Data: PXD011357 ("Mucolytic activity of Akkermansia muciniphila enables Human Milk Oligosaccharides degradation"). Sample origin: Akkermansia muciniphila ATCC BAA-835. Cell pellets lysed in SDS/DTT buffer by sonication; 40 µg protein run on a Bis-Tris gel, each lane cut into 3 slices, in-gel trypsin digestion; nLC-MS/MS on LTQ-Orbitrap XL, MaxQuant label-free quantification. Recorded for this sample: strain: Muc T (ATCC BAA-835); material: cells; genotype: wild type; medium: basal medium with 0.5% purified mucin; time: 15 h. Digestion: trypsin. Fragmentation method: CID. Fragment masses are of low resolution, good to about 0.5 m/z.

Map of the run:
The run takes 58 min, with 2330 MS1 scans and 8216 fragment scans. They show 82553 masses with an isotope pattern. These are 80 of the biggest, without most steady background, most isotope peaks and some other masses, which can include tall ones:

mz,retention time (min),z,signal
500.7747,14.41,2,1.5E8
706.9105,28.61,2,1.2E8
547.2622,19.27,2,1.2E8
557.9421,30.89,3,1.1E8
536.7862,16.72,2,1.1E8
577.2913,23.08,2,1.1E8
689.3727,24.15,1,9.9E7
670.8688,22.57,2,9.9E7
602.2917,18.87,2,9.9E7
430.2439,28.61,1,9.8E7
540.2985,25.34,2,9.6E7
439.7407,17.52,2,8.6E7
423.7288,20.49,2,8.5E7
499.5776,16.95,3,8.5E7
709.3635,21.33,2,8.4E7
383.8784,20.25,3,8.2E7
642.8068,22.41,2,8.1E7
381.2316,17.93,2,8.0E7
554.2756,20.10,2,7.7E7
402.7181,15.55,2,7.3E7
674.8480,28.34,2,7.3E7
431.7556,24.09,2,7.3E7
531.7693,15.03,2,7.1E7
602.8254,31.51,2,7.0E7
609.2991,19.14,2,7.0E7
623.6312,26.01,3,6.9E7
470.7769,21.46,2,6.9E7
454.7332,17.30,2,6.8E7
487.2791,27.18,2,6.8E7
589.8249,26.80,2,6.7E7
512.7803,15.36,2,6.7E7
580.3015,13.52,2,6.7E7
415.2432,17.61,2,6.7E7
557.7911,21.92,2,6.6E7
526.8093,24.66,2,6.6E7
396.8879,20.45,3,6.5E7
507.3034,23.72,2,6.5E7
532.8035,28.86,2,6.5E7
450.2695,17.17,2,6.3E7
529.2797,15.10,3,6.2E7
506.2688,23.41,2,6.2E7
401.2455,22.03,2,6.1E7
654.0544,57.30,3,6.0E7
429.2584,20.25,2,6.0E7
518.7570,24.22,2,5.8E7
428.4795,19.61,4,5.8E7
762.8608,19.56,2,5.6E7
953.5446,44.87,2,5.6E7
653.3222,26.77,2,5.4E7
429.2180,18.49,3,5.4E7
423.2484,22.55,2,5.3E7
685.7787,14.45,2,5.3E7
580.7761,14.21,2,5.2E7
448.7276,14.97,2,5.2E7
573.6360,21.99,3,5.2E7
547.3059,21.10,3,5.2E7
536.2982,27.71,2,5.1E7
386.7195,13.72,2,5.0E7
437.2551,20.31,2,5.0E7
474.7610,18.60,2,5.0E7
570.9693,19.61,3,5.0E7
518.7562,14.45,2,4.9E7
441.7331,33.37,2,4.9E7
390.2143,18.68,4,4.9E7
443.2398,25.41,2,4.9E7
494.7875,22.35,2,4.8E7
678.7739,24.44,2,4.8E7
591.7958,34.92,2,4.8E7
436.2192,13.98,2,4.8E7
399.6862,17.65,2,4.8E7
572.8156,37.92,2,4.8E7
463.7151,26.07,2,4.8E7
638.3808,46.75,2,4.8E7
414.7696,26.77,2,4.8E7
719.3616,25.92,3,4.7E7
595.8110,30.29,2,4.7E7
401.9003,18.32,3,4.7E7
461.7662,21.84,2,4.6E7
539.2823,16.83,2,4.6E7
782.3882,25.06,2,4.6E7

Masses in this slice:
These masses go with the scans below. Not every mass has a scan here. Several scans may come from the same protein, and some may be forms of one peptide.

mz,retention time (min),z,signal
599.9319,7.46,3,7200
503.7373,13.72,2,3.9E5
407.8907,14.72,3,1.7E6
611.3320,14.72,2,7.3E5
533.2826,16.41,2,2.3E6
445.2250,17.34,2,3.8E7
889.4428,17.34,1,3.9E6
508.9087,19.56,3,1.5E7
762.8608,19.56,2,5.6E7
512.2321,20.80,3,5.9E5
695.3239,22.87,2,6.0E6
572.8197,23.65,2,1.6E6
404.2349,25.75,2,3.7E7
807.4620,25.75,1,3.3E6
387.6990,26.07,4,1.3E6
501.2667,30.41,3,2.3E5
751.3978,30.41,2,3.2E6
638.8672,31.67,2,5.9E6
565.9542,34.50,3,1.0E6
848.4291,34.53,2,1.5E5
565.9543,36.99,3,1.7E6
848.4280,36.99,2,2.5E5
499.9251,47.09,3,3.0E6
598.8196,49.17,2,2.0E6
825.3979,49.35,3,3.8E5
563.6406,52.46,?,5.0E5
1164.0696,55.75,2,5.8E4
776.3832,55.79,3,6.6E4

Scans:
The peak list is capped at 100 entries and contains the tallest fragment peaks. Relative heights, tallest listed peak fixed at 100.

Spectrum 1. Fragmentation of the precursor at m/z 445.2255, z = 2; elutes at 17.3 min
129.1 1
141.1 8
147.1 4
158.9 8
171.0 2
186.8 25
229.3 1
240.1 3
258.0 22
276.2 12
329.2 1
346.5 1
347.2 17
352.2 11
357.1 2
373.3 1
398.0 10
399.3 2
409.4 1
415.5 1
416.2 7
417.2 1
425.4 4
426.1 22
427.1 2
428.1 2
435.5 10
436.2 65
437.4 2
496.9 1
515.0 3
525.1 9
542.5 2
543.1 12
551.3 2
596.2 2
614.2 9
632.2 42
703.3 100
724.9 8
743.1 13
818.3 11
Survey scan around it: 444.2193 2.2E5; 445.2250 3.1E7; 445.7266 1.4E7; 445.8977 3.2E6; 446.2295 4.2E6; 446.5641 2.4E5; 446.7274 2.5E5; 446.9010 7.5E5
Peak labels: 147.1 -> y1 +K | 276.2 -> y2 +E | 347.2 -> y3 +A | 632.2 -> y5 +WV | 703.3 -> y6 +A | 352.2 -> y6(2+) | 818.3 -> y7 +D | 186.8 -> b2 +AD | 258.0 -> b3 +A | 543.1 -> b5 +WV | 614.2 -> b6 +A | 743.1 -> b7 +E | 240.1 -> b3-H2O | 426.1 -> b4-H2O | 525.1 -> b5-H2O | 596.2 -> b6-H2O | 416.2 -> a4 | 436.2 -> precursor-H2O(2+) | 427.1 -> b4-H2O M+1
Rank 1: ADAWVAEK 99%
Source protein: Methylmalonyl-CoA mutase (Amuc_1984, B2UNS9)

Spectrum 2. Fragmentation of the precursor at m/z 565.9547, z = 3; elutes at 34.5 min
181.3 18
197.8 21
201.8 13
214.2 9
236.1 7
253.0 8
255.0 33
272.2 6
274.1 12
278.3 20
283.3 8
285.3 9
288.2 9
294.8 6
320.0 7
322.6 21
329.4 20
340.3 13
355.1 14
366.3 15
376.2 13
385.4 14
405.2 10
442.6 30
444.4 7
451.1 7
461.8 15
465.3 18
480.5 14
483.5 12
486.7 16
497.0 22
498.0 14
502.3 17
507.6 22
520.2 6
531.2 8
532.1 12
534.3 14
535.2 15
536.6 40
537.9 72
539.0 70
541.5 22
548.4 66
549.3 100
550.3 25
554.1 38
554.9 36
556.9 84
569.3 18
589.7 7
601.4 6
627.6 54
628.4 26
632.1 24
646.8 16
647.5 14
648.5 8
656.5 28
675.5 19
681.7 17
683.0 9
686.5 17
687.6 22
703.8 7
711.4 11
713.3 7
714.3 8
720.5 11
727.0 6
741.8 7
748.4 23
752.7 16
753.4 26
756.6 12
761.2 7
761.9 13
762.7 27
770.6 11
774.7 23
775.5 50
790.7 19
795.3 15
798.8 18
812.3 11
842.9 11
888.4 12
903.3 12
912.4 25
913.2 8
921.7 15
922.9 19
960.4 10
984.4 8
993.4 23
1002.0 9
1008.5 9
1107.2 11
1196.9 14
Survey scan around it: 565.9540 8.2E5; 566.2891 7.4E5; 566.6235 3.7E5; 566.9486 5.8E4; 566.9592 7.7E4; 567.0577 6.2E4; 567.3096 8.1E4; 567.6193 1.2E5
Peak labels: 288.2 -> y2 +LR | 385.4 -> y3 +P | 442.6 -> y4 +G | 774.7 -> y7 +ANM(+15.99) | 921.7 -> y8 +F | 535.2 -> y9(2+) +F | 775.5 -> b7 | 554.1 -> b10(2+) +FAN | 627.6 -> b11(2+) +M(+15.99) | 656.5 -> b12(2+) +G | 283.3 -> b3-H2O
Rank 1: GSRPMVFFANM(+15.99)GPLR 99%
Source protein: Methylmalonyl-CoA mutase (Amuc_1984, B2UNS9)

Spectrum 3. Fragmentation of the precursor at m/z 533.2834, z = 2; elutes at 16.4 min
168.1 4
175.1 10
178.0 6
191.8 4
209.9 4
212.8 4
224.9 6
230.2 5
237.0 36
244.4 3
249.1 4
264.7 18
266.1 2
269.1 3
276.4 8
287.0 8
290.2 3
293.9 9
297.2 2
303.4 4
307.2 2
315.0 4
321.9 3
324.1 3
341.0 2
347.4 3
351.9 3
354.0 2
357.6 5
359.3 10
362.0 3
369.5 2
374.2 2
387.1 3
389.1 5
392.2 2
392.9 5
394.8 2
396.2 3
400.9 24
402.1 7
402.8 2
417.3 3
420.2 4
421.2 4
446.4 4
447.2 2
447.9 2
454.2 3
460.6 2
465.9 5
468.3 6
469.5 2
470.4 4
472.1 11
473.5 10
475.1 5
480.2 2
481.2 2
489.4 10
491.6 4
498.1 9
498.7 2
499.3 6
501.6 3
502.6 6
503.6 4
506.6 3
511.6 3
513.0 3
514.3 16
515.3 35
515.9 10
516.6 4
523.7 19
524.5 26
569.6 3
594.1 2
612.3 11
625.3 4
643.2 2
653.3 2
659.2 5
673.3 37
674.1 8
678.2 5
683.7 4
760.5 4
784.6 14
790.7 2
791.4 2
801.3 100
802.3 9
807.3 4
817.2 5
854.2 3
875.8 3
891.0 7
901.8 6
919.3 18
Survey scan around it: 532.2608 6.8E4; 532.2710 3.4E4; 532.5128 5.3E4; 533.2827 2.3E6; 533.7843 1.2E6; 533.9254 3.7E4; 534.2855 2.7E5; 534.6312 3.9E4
Peak labels: 389.1 -> y3 +IEK | 673.3 -> y6 +GNI | 801.3 -> y7 +Q | 919.3 -> b8 | 659.2 -> b6-H2O | 237.0 -> a2 | 524.5 -> precursor-H2O(2+) | 674.1 -> y6 M+1 | 802.3 -> y7 M+1
Rank 1: TYQGNIIEK 95%
Source protein: Rad50/SbcC-type AAA domain-containing protein (Amuc_0328, B2UMW2)

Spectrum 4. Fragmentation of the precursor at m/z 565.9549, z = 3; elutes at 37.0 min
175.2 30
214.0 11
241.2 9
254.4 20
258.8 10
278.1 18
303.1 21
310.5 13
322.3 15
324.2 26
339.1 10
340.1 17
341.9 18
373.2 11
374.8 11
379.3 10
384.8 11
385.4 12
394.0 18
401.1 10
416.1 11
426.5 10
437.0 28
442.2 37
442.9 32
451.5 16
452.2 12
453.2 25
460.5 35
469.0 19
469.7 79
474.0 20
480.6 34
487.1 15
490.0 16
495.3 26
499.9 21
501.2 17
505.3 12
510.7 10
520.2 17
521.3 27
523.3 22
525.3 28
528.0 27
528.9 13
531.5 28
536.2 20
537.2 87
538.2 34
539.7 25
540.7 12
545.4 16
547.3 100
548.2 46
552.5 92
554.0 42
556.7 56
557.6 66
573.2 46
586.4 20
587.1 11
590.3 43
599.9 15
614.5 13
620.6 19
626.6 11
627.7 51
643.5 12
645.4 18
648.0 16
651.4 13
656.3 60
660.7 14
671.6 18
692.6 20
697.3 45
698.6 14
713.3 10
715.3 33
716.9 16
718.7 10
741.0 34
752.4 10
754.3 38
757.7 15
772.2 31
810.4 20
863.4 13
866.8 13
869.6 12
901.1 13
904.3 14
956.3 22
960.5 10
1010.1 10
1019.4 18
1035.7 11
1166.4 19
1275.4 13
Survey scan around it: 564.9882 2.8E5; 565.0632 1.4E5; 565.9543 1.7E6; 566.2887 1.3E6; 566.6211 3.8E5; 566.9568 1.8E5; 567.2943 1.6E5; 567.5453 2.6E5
Same precursor as scan 2, but 3 min later. A modification may sit on another residue here, which would move the fragments between the two sites. The peaks in common include that scan's b11(2+), b12(2+) and y4.
Peak labels: 175.2 -> y1 +R | 442.2 -> y4 +GPL | 573.2 -> y5 +M | 453.2 -> y8(2+) +FAN | 698.6 -> y12(2+) | 547.3 -> y14(3+) +SR | 545.4 -> b5 | 469.7 -> b8(2+) +VFF | 505.3 -> b9(2+) +A | 627.7 -> b11(2+) +NM | 656.3 -> b12(2+) +G
Rank 1: GSRPM(+15.99)VFFANMGPLR 99%
Source protein: Methylmalonyl-CoA mutase (Amuc_1984, B2UNS9)

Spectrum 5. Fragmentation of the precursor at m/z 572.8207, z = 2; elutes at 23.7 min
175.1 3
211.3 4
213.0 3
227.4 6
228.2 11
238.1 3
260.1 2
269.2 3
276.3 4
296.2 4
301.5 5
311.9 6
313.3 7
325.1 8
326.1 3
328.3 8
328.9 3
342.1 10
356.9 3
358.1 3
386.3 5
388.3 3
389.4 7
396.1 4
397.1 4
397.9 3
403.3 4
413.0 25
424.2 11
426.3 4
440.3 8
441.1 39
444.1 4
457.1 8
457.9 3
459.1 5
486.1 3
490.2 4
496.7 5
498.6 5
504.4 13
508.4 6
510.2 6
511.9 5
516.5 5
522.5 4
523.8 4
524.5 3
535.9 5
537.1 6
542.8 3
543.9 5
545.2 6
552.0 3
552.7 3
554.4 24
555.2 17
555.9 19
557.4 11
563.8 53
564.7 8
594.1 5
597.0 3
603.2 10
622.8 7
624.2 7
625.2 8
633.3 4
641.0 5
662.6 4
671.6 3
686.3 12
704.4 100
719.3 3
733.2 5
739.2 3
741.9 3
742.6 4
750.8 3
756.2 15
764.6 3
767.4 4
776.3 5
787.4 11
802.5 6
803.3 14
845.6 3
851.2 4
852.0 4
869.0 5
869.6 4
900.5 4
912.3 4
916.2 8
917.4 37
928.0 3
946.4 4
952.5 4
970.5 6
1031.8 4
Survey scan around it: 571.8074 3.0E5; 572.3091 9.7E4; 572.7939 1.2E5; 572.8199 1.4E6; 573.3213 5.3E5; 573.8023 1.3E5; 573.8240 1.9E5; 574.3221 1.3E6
Peak labels: 175.1 -> y1 +R | 504.4 -> y4 +DLT | 603.2 -> y5 +V | 704.4 -> y6 +T | 803.3 -> y7 +V | 917.4 -> y8 +N | 228.2 -> b2 +IN | 342.1 -> b3 +N | 441.1 -> b4 +V | 756.2 -> b7 +TVD | 970.5 -> b9 +LT | 686.3 -> y6-H2O | 325.1 -> b3-NH3 | 424.2 -> b4-NH3 | 624.2 -> b6-NH3 | 739.2 -> b7-NH3 | 413.0 -> a4 | 563.8 -> precursor-H2O(2+)
Rank 1: INNVTVDLTR 99%
Source protein: Rad50/SbcC-type AAA domain-containing protein (Amuc_0328, B2UMW2)

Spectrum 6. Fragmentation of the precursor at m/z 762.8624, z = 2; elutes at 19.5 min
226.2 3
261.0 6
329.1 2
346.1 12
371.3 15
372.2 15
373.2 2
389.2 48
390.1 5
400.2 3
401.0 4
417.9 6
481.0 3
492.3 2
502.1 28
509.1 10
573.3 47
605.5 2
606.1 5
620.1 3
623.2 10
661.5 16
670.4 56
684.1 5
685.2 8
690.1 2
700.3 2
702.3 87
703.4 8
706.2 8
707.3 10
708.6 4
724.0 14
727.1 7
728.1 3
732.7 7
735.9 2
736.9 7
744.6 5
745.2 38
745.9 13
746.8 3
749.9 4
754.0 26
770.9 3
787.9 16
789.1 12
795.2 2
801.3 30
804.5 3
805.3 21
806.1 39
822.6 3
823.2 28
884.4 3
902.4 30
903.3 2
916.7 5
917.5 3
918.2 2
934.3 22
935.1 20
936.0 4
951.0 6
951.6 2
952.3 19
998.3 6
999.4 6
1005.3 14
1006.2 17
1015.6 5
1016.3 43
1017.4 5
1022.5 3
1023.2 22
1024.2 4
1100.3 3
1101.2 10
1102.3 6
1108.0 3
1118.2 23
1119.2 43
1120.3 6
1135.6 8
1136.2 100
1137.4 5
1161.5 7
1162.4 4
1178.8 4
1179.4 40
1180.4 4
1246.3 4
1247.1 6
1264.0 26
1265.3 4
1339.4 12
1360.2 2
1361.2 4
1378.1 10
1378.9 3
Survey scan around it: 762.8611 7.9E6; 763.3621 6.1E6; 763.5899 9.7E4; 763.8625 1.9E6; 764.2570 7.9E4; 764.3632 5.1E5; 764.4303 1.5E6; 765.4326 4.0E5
Peak labels: 261.0 -> y2 +NK | 389.2 -> y3 +Q | 502.1 -> y4 +I | 573.3 -> y5 +A | 702.3 -> y6 +E | 801.3 -> y7 +V | 902.4 -> y8 +T | 1016.3 -> y9 +N | 1179.4 -> y10 +Y | 1339.4 -> y11 +C(+57.02) | 670.4 -> y11(2+) | 346.1 -> b3 +ANC(+57.02) | 509.1 -> b4 +Y | 623.2 -> b5 +N | 724.0 -> b6 +T | 823.2 -> b7 +V | 952.3 -> b8 +E | 1023.2 -> b9 +A | 1136.2 -> b10 +I | 685.2 -> y6-NH3 | 884.4 -> y8-H2O | 999.4 -> y9-NH3 | 1161.5 -> y10-H2O | 329.1 -> b3-NH3 | 606.1 -> b5-NH3 | 706.2 -> b6-H2O | 805.3 -> b7-H2O | 934.3 -> b8-H2O | 1005.3 -> b9-H2O | 1006.2 -> b9-NH3 | 481.0 -> a4 | 795.2 -> a7 | 754.0 -> precursor-H2O(2+) | 390.1 -> y3 M+1 | 703.4 -> y6 M+1 | 903.3 -> y8 M+1 | 1017.4 -> y9 M+1 | 1024.2 -> b9 M+1 | 1137.4 -> b10 M+1 | 1180.4 -> y10 M+1
Rank 1: ANC(+57.02)YNTVEAIQNK 99%
Source protein: Methylmalonyl-CoA mutase (Amuc_1984, B2UNS9)

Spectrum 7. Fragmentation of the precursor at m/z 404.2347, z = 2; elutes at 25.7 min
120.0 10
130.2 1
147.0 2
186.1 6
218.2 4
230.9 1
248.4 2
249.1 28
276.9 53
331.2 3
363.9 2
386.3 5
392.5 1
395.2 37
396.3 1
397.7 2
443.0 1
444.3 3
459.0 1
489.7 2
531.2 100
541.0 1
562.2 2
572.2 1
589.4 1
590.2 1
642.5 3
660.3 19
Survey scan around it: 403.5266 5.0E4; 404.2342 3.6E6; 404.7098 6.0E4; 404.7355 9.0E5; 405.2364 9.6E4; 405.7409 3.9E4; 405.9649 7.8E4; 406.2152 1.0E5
Peak labels: 147.0 -> y1 +K | 218.2 -> y2 +A | 331.2 -> y3 +L | 444.3 -> y4 +L | 531.2 -> y5 +S | 660.3 -> y6 +E | 276.9 -> b2 +FE | 363.9 -> b3 +S | 249.1 -> a2 | 395.2 -> precursor-H2O(2+)
Rank 1: FESLLAK 99%
Source protein: Methylmalonyl-CoA mutase (Amuc_1984, B2UNS9)

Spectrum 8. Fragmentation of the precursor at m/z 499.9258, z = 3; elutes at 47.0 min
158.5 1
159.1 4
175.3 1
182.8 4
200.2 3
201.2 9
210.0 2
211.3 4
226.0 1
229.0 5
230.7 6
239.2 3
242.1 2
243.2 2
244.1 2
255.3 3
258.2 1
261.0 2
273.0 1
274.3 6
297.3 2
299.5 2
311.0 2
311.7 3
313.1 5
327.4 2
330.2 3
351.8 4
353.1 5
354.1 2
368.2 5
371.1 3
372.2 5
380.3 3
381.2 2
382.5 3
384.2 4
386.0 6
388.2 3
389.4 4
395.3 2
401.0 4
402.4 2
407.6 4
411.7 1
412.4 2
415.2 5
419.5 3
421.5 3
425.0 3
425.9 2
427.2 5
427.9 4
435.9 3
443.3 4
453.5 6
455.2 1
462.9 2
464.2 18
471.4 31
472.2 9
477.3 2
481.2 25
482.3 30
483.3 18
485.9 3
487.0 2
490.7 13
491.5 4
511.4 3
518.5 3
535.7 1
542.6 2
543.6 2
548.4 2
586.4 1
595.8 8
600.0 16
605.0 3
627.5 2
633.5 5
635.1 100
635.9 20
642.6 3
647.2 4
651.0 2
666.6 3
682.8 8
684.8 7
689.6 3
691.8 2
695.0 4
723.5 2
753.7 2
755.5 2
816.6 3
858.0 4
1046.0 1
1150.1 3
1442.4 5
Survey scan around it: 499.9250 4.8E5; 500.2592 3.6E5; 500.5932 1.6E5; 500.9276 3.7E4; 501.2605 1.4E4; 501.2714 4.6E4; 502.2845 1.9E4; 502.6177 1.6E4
Peak labels: -
Rank 1: unidentified

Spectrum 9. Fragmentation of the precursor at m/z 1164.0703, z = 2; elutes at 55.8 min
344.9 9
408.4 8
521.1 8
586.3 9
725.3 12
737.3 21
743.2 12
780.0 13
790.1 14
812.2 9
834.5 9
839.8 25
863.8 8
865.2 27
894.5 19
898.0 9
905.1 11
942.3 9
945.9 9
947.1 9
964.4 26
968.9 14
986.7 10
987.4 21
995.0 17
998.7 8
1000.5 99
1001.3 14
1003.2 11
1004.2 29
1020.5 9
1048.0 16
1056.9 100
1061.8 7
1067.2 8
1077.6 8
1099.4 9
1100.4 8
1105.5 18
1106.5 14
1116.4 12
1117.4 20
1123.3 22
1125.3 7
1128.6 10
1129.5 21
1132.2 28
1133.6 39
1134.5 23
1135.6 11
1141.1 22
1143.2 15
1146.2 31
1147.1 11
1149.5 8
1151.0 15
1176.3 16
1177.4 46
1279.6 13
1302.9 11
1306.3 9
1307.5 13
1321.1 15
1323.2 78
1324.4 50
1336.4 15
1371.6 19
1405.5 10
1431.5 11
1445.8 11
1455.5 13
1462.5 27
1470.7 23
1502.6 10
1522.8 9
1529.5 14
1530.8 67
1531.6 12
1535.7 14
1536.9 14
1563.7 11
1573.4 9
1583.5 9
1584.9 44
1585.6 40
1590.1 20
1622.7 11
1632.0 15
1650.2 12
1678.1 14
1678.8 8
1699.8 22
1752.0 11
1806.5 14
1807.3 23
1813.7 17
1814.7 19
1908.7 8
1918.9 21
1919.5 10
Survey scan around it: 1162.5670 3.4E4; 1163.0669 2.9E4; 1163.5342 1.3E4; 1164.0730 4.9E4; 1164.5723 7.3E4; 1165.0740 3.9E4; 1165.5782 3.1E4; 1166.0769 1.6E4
Peak labels: 521.1 -> y4 | 737.3 -> y6 +SE | 865.2 -> y7 +Q | 964.4 -> y8 +V | 1176.3 -> y10 +PD | 1323.2 -> y11 +F | 1470.7 -> y12 +F | 1584.9 -> y14 +GG | 1699.8 -> y15 +D | 1813.7 -> y16 +N | 1000.5 -> y17(2+) +W | 1056.9 -> y18(2+) +L | 743.2 -> b6 | 1004.2 -> b9 +GGF | 1462.5 -> b13 | 725.3 -> b6-H2O | 987.4 -> b9-NH3 | 1324.4 -> y11 M+1 | 1814.7 -> y16 M+1
Rank 1: TILWNDGGFFPDVQSELFNK 99%
Source protein: Rad50/SbcC-type AAA domain-containing protein (Amuc_0328, B2UMW2)

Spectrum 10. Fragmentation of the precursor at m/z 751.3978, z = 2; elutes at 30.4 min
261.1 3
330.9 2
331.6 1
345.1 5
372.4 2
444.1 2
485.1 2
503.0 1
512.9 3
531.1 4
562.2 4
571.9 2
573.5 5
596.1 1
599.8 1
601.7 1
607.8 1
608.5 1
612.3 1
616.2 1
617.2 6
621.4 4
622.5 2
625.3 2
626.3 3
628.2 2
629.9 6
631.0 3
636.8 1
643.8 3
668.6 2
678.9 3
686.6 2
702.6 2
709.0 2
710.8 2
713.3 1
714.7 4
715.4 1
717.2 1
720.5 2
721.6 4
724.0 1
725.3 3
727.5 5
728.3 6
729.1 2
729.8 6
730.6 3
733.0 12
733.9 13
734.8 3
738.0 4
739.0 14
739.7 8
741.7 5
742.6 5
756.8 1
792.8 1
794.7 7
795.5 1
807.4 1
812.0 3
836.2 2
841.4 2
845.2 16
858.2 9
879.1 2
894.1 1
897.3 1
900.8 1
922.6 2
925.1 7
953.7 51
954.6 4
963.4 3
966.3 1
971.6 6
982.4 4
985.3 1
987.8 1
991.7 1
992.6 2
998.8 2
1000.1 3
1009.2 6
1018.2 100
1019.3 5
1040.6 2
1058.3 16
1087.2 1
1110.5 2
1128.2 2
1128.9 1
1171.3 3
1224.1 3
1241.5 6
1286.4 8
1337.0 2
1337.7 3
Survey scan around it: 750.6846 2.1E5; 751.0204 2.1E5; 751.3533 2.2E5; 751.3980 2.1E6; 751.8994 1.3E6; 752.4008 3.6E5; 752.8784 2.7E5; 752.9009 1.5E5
Peak labels: 261.1 -> y2 +NK | 617.2 -> y5 +NEI | 858.2 -> y7 +LQ | 1058.3 -> y9 +SL | 1286.4 -> y11 +DI | 444.1 -> b4 | 531.1 -> b5 +S | 1128.2 -> b10 | 1241.5 -> b11 +I | 728.3 -> y6-NH3 | 739.0 -> b7-H2O | 982.4 -> b9-NH3
Rank 1: SQDISLLQNEINK 99%
Source protein: Rad50/SbcC-type AAA domain-containing protein (Amuc_0328, B2UMW2)

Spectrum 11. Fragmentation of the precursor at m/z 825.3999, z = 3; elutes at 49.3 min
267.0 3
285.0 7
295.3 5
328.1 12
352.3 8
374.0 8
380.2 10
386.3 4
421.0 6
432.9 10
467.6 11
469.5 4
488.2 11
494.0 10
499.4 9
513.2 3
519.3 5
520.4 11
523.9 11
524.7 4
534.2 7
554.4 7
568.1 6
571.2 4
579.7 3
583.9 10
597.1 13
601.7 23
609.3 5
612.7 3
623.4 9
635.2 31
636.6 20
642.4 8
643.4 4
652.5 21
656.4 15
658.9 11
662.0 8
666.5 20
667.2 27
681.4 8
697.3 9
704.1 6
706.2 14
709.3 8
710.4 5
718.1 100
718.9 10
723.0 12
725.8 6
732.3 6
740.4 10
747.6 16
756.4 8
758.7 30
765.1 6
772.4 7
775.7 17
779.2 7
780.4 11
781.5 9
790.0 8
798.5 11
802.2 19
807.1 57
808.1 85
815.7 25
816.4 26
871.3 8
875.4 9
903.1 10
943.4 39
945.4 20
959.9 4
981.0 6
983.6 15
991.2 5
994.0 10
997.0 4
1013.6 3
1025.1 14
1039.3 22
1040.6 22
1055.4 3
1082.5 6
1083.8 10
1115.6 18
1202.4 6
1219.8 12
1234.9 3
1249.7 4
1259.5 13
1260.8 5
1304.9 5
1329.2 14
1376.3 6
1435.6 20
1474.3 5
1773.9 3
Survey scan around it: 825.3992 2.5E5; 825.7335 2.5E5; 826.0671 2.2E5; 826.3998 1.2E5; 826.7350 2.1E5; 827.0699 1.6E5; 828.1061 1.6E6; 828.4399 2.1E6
Peak labels: 494.0 -> y4 | 756.4 -> y6 +YV | 871.3 -> y7 +D | 1039.3 -> y9 +PA | 520.4 -> y9(2+) | 1202.4 -> y10 +Y | 1259.5 -> y11 +G | 807.1 -> y15(2+) | 636.6 -> b12(2+) | 1435.6 -> b13 +Y | 718.1 -> b13(2+) | 802.2 -> b15(2+) +PA | 991.2 -> b18(2+) +DYV | 1055.4 -> b19(2+) +E | 798.5 -> y15-H2O(2+) | 943.4 -> b8-NH3 | 1013.6 -> b9-H2O | 571.2 -> a5
Rank 1: ETRPDMMVALAGYPADYVEAFK 90%
Source protein: Methylmalonyl-CoA mutase (Amuc_1984, B2UNS9)

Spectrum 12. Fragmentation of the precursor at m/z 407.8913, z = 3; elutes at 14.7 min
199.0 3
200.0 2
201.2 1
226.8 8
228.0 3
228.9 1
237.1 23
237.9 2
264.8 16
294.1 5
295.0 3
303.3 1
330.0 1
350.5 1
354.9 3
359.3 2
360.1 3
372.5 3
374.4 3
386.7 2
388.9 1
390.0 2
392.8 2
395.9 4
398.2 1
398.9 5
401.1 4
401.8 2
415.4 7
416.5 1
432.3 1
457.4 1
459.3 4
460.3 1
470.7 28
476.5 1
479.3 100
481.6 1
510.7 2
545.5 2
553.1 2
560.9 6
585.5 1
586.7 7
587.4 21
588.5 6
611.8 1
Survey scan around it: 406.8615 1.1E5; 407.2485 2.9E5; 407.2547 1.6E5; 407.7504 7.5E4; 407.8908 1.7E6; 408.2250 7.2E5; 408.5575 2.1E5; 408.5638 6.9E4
Peak labels: 545.5 -> y4 | 479.3 -> y8(2+) | 560.9 -> y9(2+) +Y | 237.1 -> a2 | 470.7 -> y8-NH3(2+) or y8-H2O(2+)
Rank 1: TYQGNIIEKR 99%
Source protein: Rad50/SbcC-type AAA domain-containing protein (Amuc_0328, B2UMW2)

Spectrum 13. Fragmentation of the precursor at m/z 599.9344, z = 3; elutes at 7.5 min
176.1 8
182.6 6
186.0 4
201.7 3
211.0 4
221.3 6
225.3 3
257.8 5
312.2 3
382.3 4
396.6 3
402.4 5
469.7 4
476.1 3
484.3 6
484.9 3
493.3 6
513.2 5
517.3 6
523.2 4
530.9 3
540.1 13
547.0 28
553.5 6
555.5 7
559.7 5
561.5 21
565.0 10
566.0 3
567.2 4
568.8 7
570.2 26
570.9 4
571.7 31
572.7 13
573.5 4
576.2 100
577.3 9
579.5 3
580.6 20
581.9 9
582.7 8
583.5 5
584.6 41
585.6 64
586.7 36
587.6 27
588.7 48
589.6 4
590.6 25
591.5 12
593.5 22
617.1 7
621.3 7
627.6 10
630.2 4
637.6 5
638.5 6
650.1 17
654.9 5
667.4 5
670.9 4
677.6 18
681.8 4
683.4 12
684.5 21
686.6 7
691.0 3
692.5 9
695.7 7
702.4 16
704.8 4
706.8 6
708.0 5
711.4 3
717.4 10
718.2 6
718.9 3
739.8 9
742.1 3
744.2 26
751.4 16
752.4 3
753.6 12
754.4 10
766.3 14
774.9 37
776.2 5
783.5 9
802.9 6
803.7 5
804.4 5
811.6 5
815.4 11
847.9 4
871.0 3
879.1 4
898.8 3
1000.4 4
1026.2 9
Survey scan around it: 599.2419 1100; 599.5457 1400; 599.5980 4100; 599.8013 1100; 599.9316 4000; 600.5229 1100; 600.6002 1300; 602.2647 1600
Peak labels: -
Rank 1: unknown

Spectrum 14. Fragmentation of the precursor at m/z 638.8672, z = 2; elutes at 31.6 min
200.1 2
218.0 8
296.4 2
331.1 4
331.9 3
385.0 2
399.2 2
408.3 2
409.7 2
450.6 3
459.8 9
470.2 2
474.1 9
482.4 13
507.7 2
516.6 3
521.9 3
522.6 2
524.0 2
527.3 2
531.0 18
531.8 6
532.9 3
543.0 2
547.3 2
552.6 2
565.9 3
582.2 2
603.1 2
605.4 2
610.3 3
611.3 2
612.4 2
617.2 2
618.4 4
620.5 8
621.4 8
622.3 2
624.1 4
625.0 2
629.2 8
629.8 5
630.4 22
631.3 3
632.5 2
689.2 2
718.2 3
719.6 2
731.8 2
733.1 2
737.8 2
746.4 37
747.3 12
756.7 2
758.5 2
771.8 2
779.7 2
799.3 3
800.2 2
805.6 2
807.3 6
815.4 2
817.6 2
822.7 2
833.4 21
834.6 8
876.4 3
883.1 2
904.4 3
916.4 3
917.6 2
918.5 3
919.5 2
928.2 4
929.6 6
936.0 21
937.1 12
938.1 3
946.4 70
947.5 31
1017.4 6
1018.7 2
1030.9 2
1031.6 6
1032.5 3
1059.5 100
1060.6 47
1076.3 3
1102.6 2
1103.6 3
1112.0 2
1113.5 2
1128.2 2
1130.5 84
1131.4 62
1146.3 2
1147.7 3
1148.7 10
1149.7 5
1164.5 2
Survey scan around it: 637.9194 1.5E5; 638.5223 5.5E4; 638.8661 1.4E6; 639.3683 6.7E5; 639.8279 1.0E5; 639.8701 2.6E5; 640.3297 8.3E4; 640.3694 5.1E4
Against scan 7, the neutral mass is about 469.27 Da heavier. The peaks in common include scan 7's y2, y3 and y5. Moved by the same mass: that scan's b2 to 746.4 (b6 here), b3 to 833.4 (b7 here).
Peak labels: 218.0 -> y2 +AK | 331.1 -> y3 +L | 531.0 -> y5 +SL | 807.3 -> y7 +FE | 482.4 -> y8(2+) +R | 470.2 -> b4 | 617.2 -> b5 +F | 746.4 -> b6 +E | 833.4 -> b7 +S | 946.4 -> b8 +L | 1059.5 -> b9 +L | 1130.5 -> b10 +A | 200.1 -> y2-H2O | 747.3 -> b6 M+1 | 947.5 -> b8 M+1 | 1060.6 -> b9 M+1 | 1131.4 -> b10 M+1
Rank 1: LAERFESLLAK 99%
Source protein: Methylmalonyl-CoA mutase (Amuc_1984, B2UNS9)

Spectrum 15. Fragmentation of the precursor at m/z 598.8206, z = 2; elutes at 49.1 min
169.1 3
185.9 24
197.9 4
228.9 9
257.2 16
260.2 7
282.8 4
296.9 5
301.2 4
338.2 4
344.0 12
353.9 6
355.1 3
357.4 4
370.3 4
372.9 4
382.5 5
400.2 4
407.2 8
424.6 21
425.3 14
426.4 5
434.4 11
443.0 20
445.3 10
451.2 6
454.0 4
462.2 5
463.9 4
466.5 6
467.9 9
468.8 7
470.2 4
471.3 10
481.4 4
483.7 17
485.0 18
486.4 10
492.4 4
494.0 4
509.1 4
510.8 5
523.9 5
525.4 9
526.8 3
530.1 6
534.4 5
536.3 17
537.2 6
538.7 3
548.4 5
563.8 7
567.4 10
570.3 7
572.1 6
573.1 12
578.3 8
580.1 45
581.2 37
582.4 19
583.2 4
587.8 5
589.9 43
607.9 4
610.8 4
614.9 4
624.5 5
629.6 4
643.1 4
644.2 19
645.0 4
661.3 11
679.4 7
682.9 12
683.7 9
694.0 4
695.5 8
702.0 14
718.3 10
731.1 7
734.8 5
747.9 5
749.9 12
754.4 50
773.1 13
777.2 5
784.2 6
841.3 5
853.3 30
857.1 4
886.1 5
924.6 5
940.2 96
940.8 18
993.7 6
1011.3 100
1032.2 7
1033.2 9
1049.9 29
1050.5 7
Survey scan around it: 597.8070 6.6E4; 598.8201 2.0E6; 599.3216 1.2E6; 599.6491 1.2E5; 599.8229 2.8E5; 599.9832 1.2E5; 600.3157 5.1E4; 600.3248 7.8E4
Peak labels: 260.2 -> y2 +LK | 407.2 -> y3 +F | 536.3 -> y4 +E | 754.4 -> y6 +FA | 853.3 -> y7 +V | 940.2 -> y8 +S | 1011.3 -> y9 +A | 185.9 -> b2 +NA | 257.2 -> b3 +A | 344.0 -> b4 +S | 443.0 -> b5 +V | 661.3 -> b7 +FA | 1050.5 -> b10 +EFL | 572.1 -> b6-H2O | 573.1 -> b6-NH3 | 643.1 -> b7-H2O | 644.2 -> b7-NH3 | 773.1 -> b8-NH3 | 228.9 -> a3 | 589.9 -> precursor-H2O(2+) | 537.2 -> y4 M+1
Rank 1: NAASVFAEFLK 99%
Source protein: Rad50/SbcC-type AAA domain-containing protein (Amuc_0328, B2UMW2)

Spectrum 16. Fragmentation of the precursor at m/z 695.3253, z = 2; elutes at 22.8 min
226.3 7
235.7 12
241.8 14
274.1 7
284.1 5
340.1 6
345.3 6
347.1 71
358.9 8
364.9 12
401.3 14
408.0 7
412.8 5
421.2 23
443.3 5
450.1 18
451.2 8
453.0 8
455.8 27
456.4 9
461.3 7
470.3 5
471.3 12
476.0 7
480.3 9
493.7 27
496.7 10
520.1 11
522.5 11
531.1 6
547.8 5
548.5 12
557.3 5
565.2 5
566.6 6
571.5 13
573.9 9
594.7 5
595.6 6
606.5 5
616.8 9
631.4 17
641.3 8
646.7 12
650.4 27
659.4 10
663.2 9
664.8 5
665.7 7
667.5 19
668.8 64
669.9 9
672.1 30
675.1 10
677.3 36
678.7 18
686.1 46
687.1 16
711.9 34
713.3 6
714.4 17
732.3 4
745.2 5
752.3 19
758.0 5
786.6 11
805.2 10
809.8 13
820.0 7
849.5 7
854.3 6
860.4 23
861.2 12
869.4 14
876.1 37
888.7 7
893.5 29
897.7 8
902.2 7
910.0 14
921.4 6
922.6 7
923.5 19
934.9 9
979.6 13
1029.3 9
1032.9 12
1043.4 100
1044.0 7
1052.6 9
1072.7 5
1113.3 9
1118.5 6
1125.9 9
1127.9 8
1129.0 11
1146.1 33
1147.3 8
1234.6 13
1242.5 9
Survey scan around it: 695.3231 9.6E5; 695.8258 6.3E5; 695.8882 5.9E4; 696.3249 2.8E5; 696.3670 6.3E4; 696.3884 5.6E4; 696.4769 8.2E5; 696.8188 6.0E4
Peak labels: 1043.4 -> y9 | 347.1 -> b3 +C(+57.02)GE | 1146.1 -> b10 | 340.1 -> y3-NH3
Rank 1: C(+57.02)GEPLEM(+15.99)EALPK 85%
Source protein: Methylmalonyl-CoA mutase (Amuc_1984, B2UNS9)

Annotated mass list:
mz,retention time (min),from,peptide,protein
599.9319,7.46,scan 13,unknown,-
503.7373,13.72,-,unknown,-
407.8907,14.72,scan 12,TYQGNIIEKR,Rad50/SbcC-type AAA domain-containing protein (B2UMW2)
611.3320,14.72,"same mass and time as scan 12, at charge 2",TYQGNIIEKR,Rad50/SbcC-type AAA domain-containing protein (B2UMW2)
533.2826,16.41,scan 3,TYQGNIIEK,Rad50/SbcC-type AAA domain-containing protein (B2UMW2)
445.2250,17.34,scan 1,ADAWVAEK,Methylmalonyl-CoA mutase (B2UNS9)
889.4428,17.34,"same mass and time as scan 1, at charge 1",ADAWVAEK,Methylmalonyl-CoA mutase (B2UNS9)
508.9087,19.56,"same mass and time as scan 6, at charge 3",ANC(+57.02)YNTVEAIQNK,Methylmalonyl-CoA mutase (B2UNS9)
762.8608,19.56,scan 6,ANC(+57.02)YNTVEAIQNK,Methylmalonyl-CoA mutase (B2UNS9)
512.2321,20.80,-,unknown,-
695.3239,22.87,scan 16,C(+57.02)GEPLEM(+15.99)EALPK,Methylmalonyl-CoA mutase (B2UNS9)
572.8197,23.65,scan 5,INNVTVDLTR,Rad50/SbcC-type AAA domain-containing protein (B2UMW2)
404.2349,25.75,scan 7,FESLLAK,Methylmalonyl-CoA mutase (B2UNS9)
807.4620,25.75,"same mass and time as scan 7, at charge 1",FESLLAK,Methylmalonyl-CoA mutase (B2UNS9)
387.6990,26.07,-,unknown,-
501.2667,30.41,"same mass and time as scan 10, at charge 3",SQDISLLQNEINK,Rad50/SbcC-type AAA domain-containing protein (B2UMW2)
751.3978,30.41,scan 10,SQDISLLQNEINK,Rad50/SbcC-type AAA domain-containing protein (B2UMW2)
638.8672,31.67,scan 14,LAERFESLLAK,Methylmalonyl-CoA mutase (B2UNS9)
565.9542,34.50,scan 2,GSRPMVFFANM(+15.99)GPLR,Methylmalonyl-CoA mutase (B2UNS9)
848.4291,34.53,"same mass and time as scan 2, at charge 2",GSRPMVFFANM(+15.99)GPLR,Methylmalonyl-CoA mutase (B2UNS9)
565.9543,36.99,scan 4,GSRPM(+15.99)VFFANMGPLR,Methylmalonyl-CoA mutase (B2UNS9)
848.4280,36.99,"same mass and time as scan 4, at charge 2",GSRPM(+15.99)VFFANMGPLR,Methylmalonyl-CoA mutase (B2UNS9)
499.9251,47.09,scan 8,unknown,-
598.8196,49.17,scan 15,NAASVFAEFLK,Rad50/SbcC-type AAA domain-containing protein (B2UMW2)
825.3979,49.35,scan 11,ETRPDMMVALAGYPADYVEAFK,Methylmalonyl-CoA mutase (B2UNS9)
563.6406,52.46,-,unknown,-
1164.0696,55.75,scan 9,TILWNDGGFFPDVQSELFNK,Rad50/SbcC-type AAA domain-containing protein (B2UMW2)
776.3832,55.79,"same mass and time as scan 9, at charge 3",TILWNDGGFFPDVQSELFNK,Rad50/SbcC-type AAA domain-containing protein (B2UMW2)

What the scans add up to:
- Scans 1, 2, 4, 6, 7, 11, 14 and 16: 7 peptides of Methylmalonyl-CoA mutase (Amuc_1984, B2UNS9). These scans cover residues 523-534, 537-570, 636-657 and 669-681 of its 684 residues.
- Scans 3, 5, 9, 10, 12 and 15: 6 peptides of Rad50/SbcC-type AAA domain-containing protein (Amuc_0328, B2UMW2). These scans cover residues 70-79, 109-118, 192-211, 299-311 and 598-608 of its 671 residues.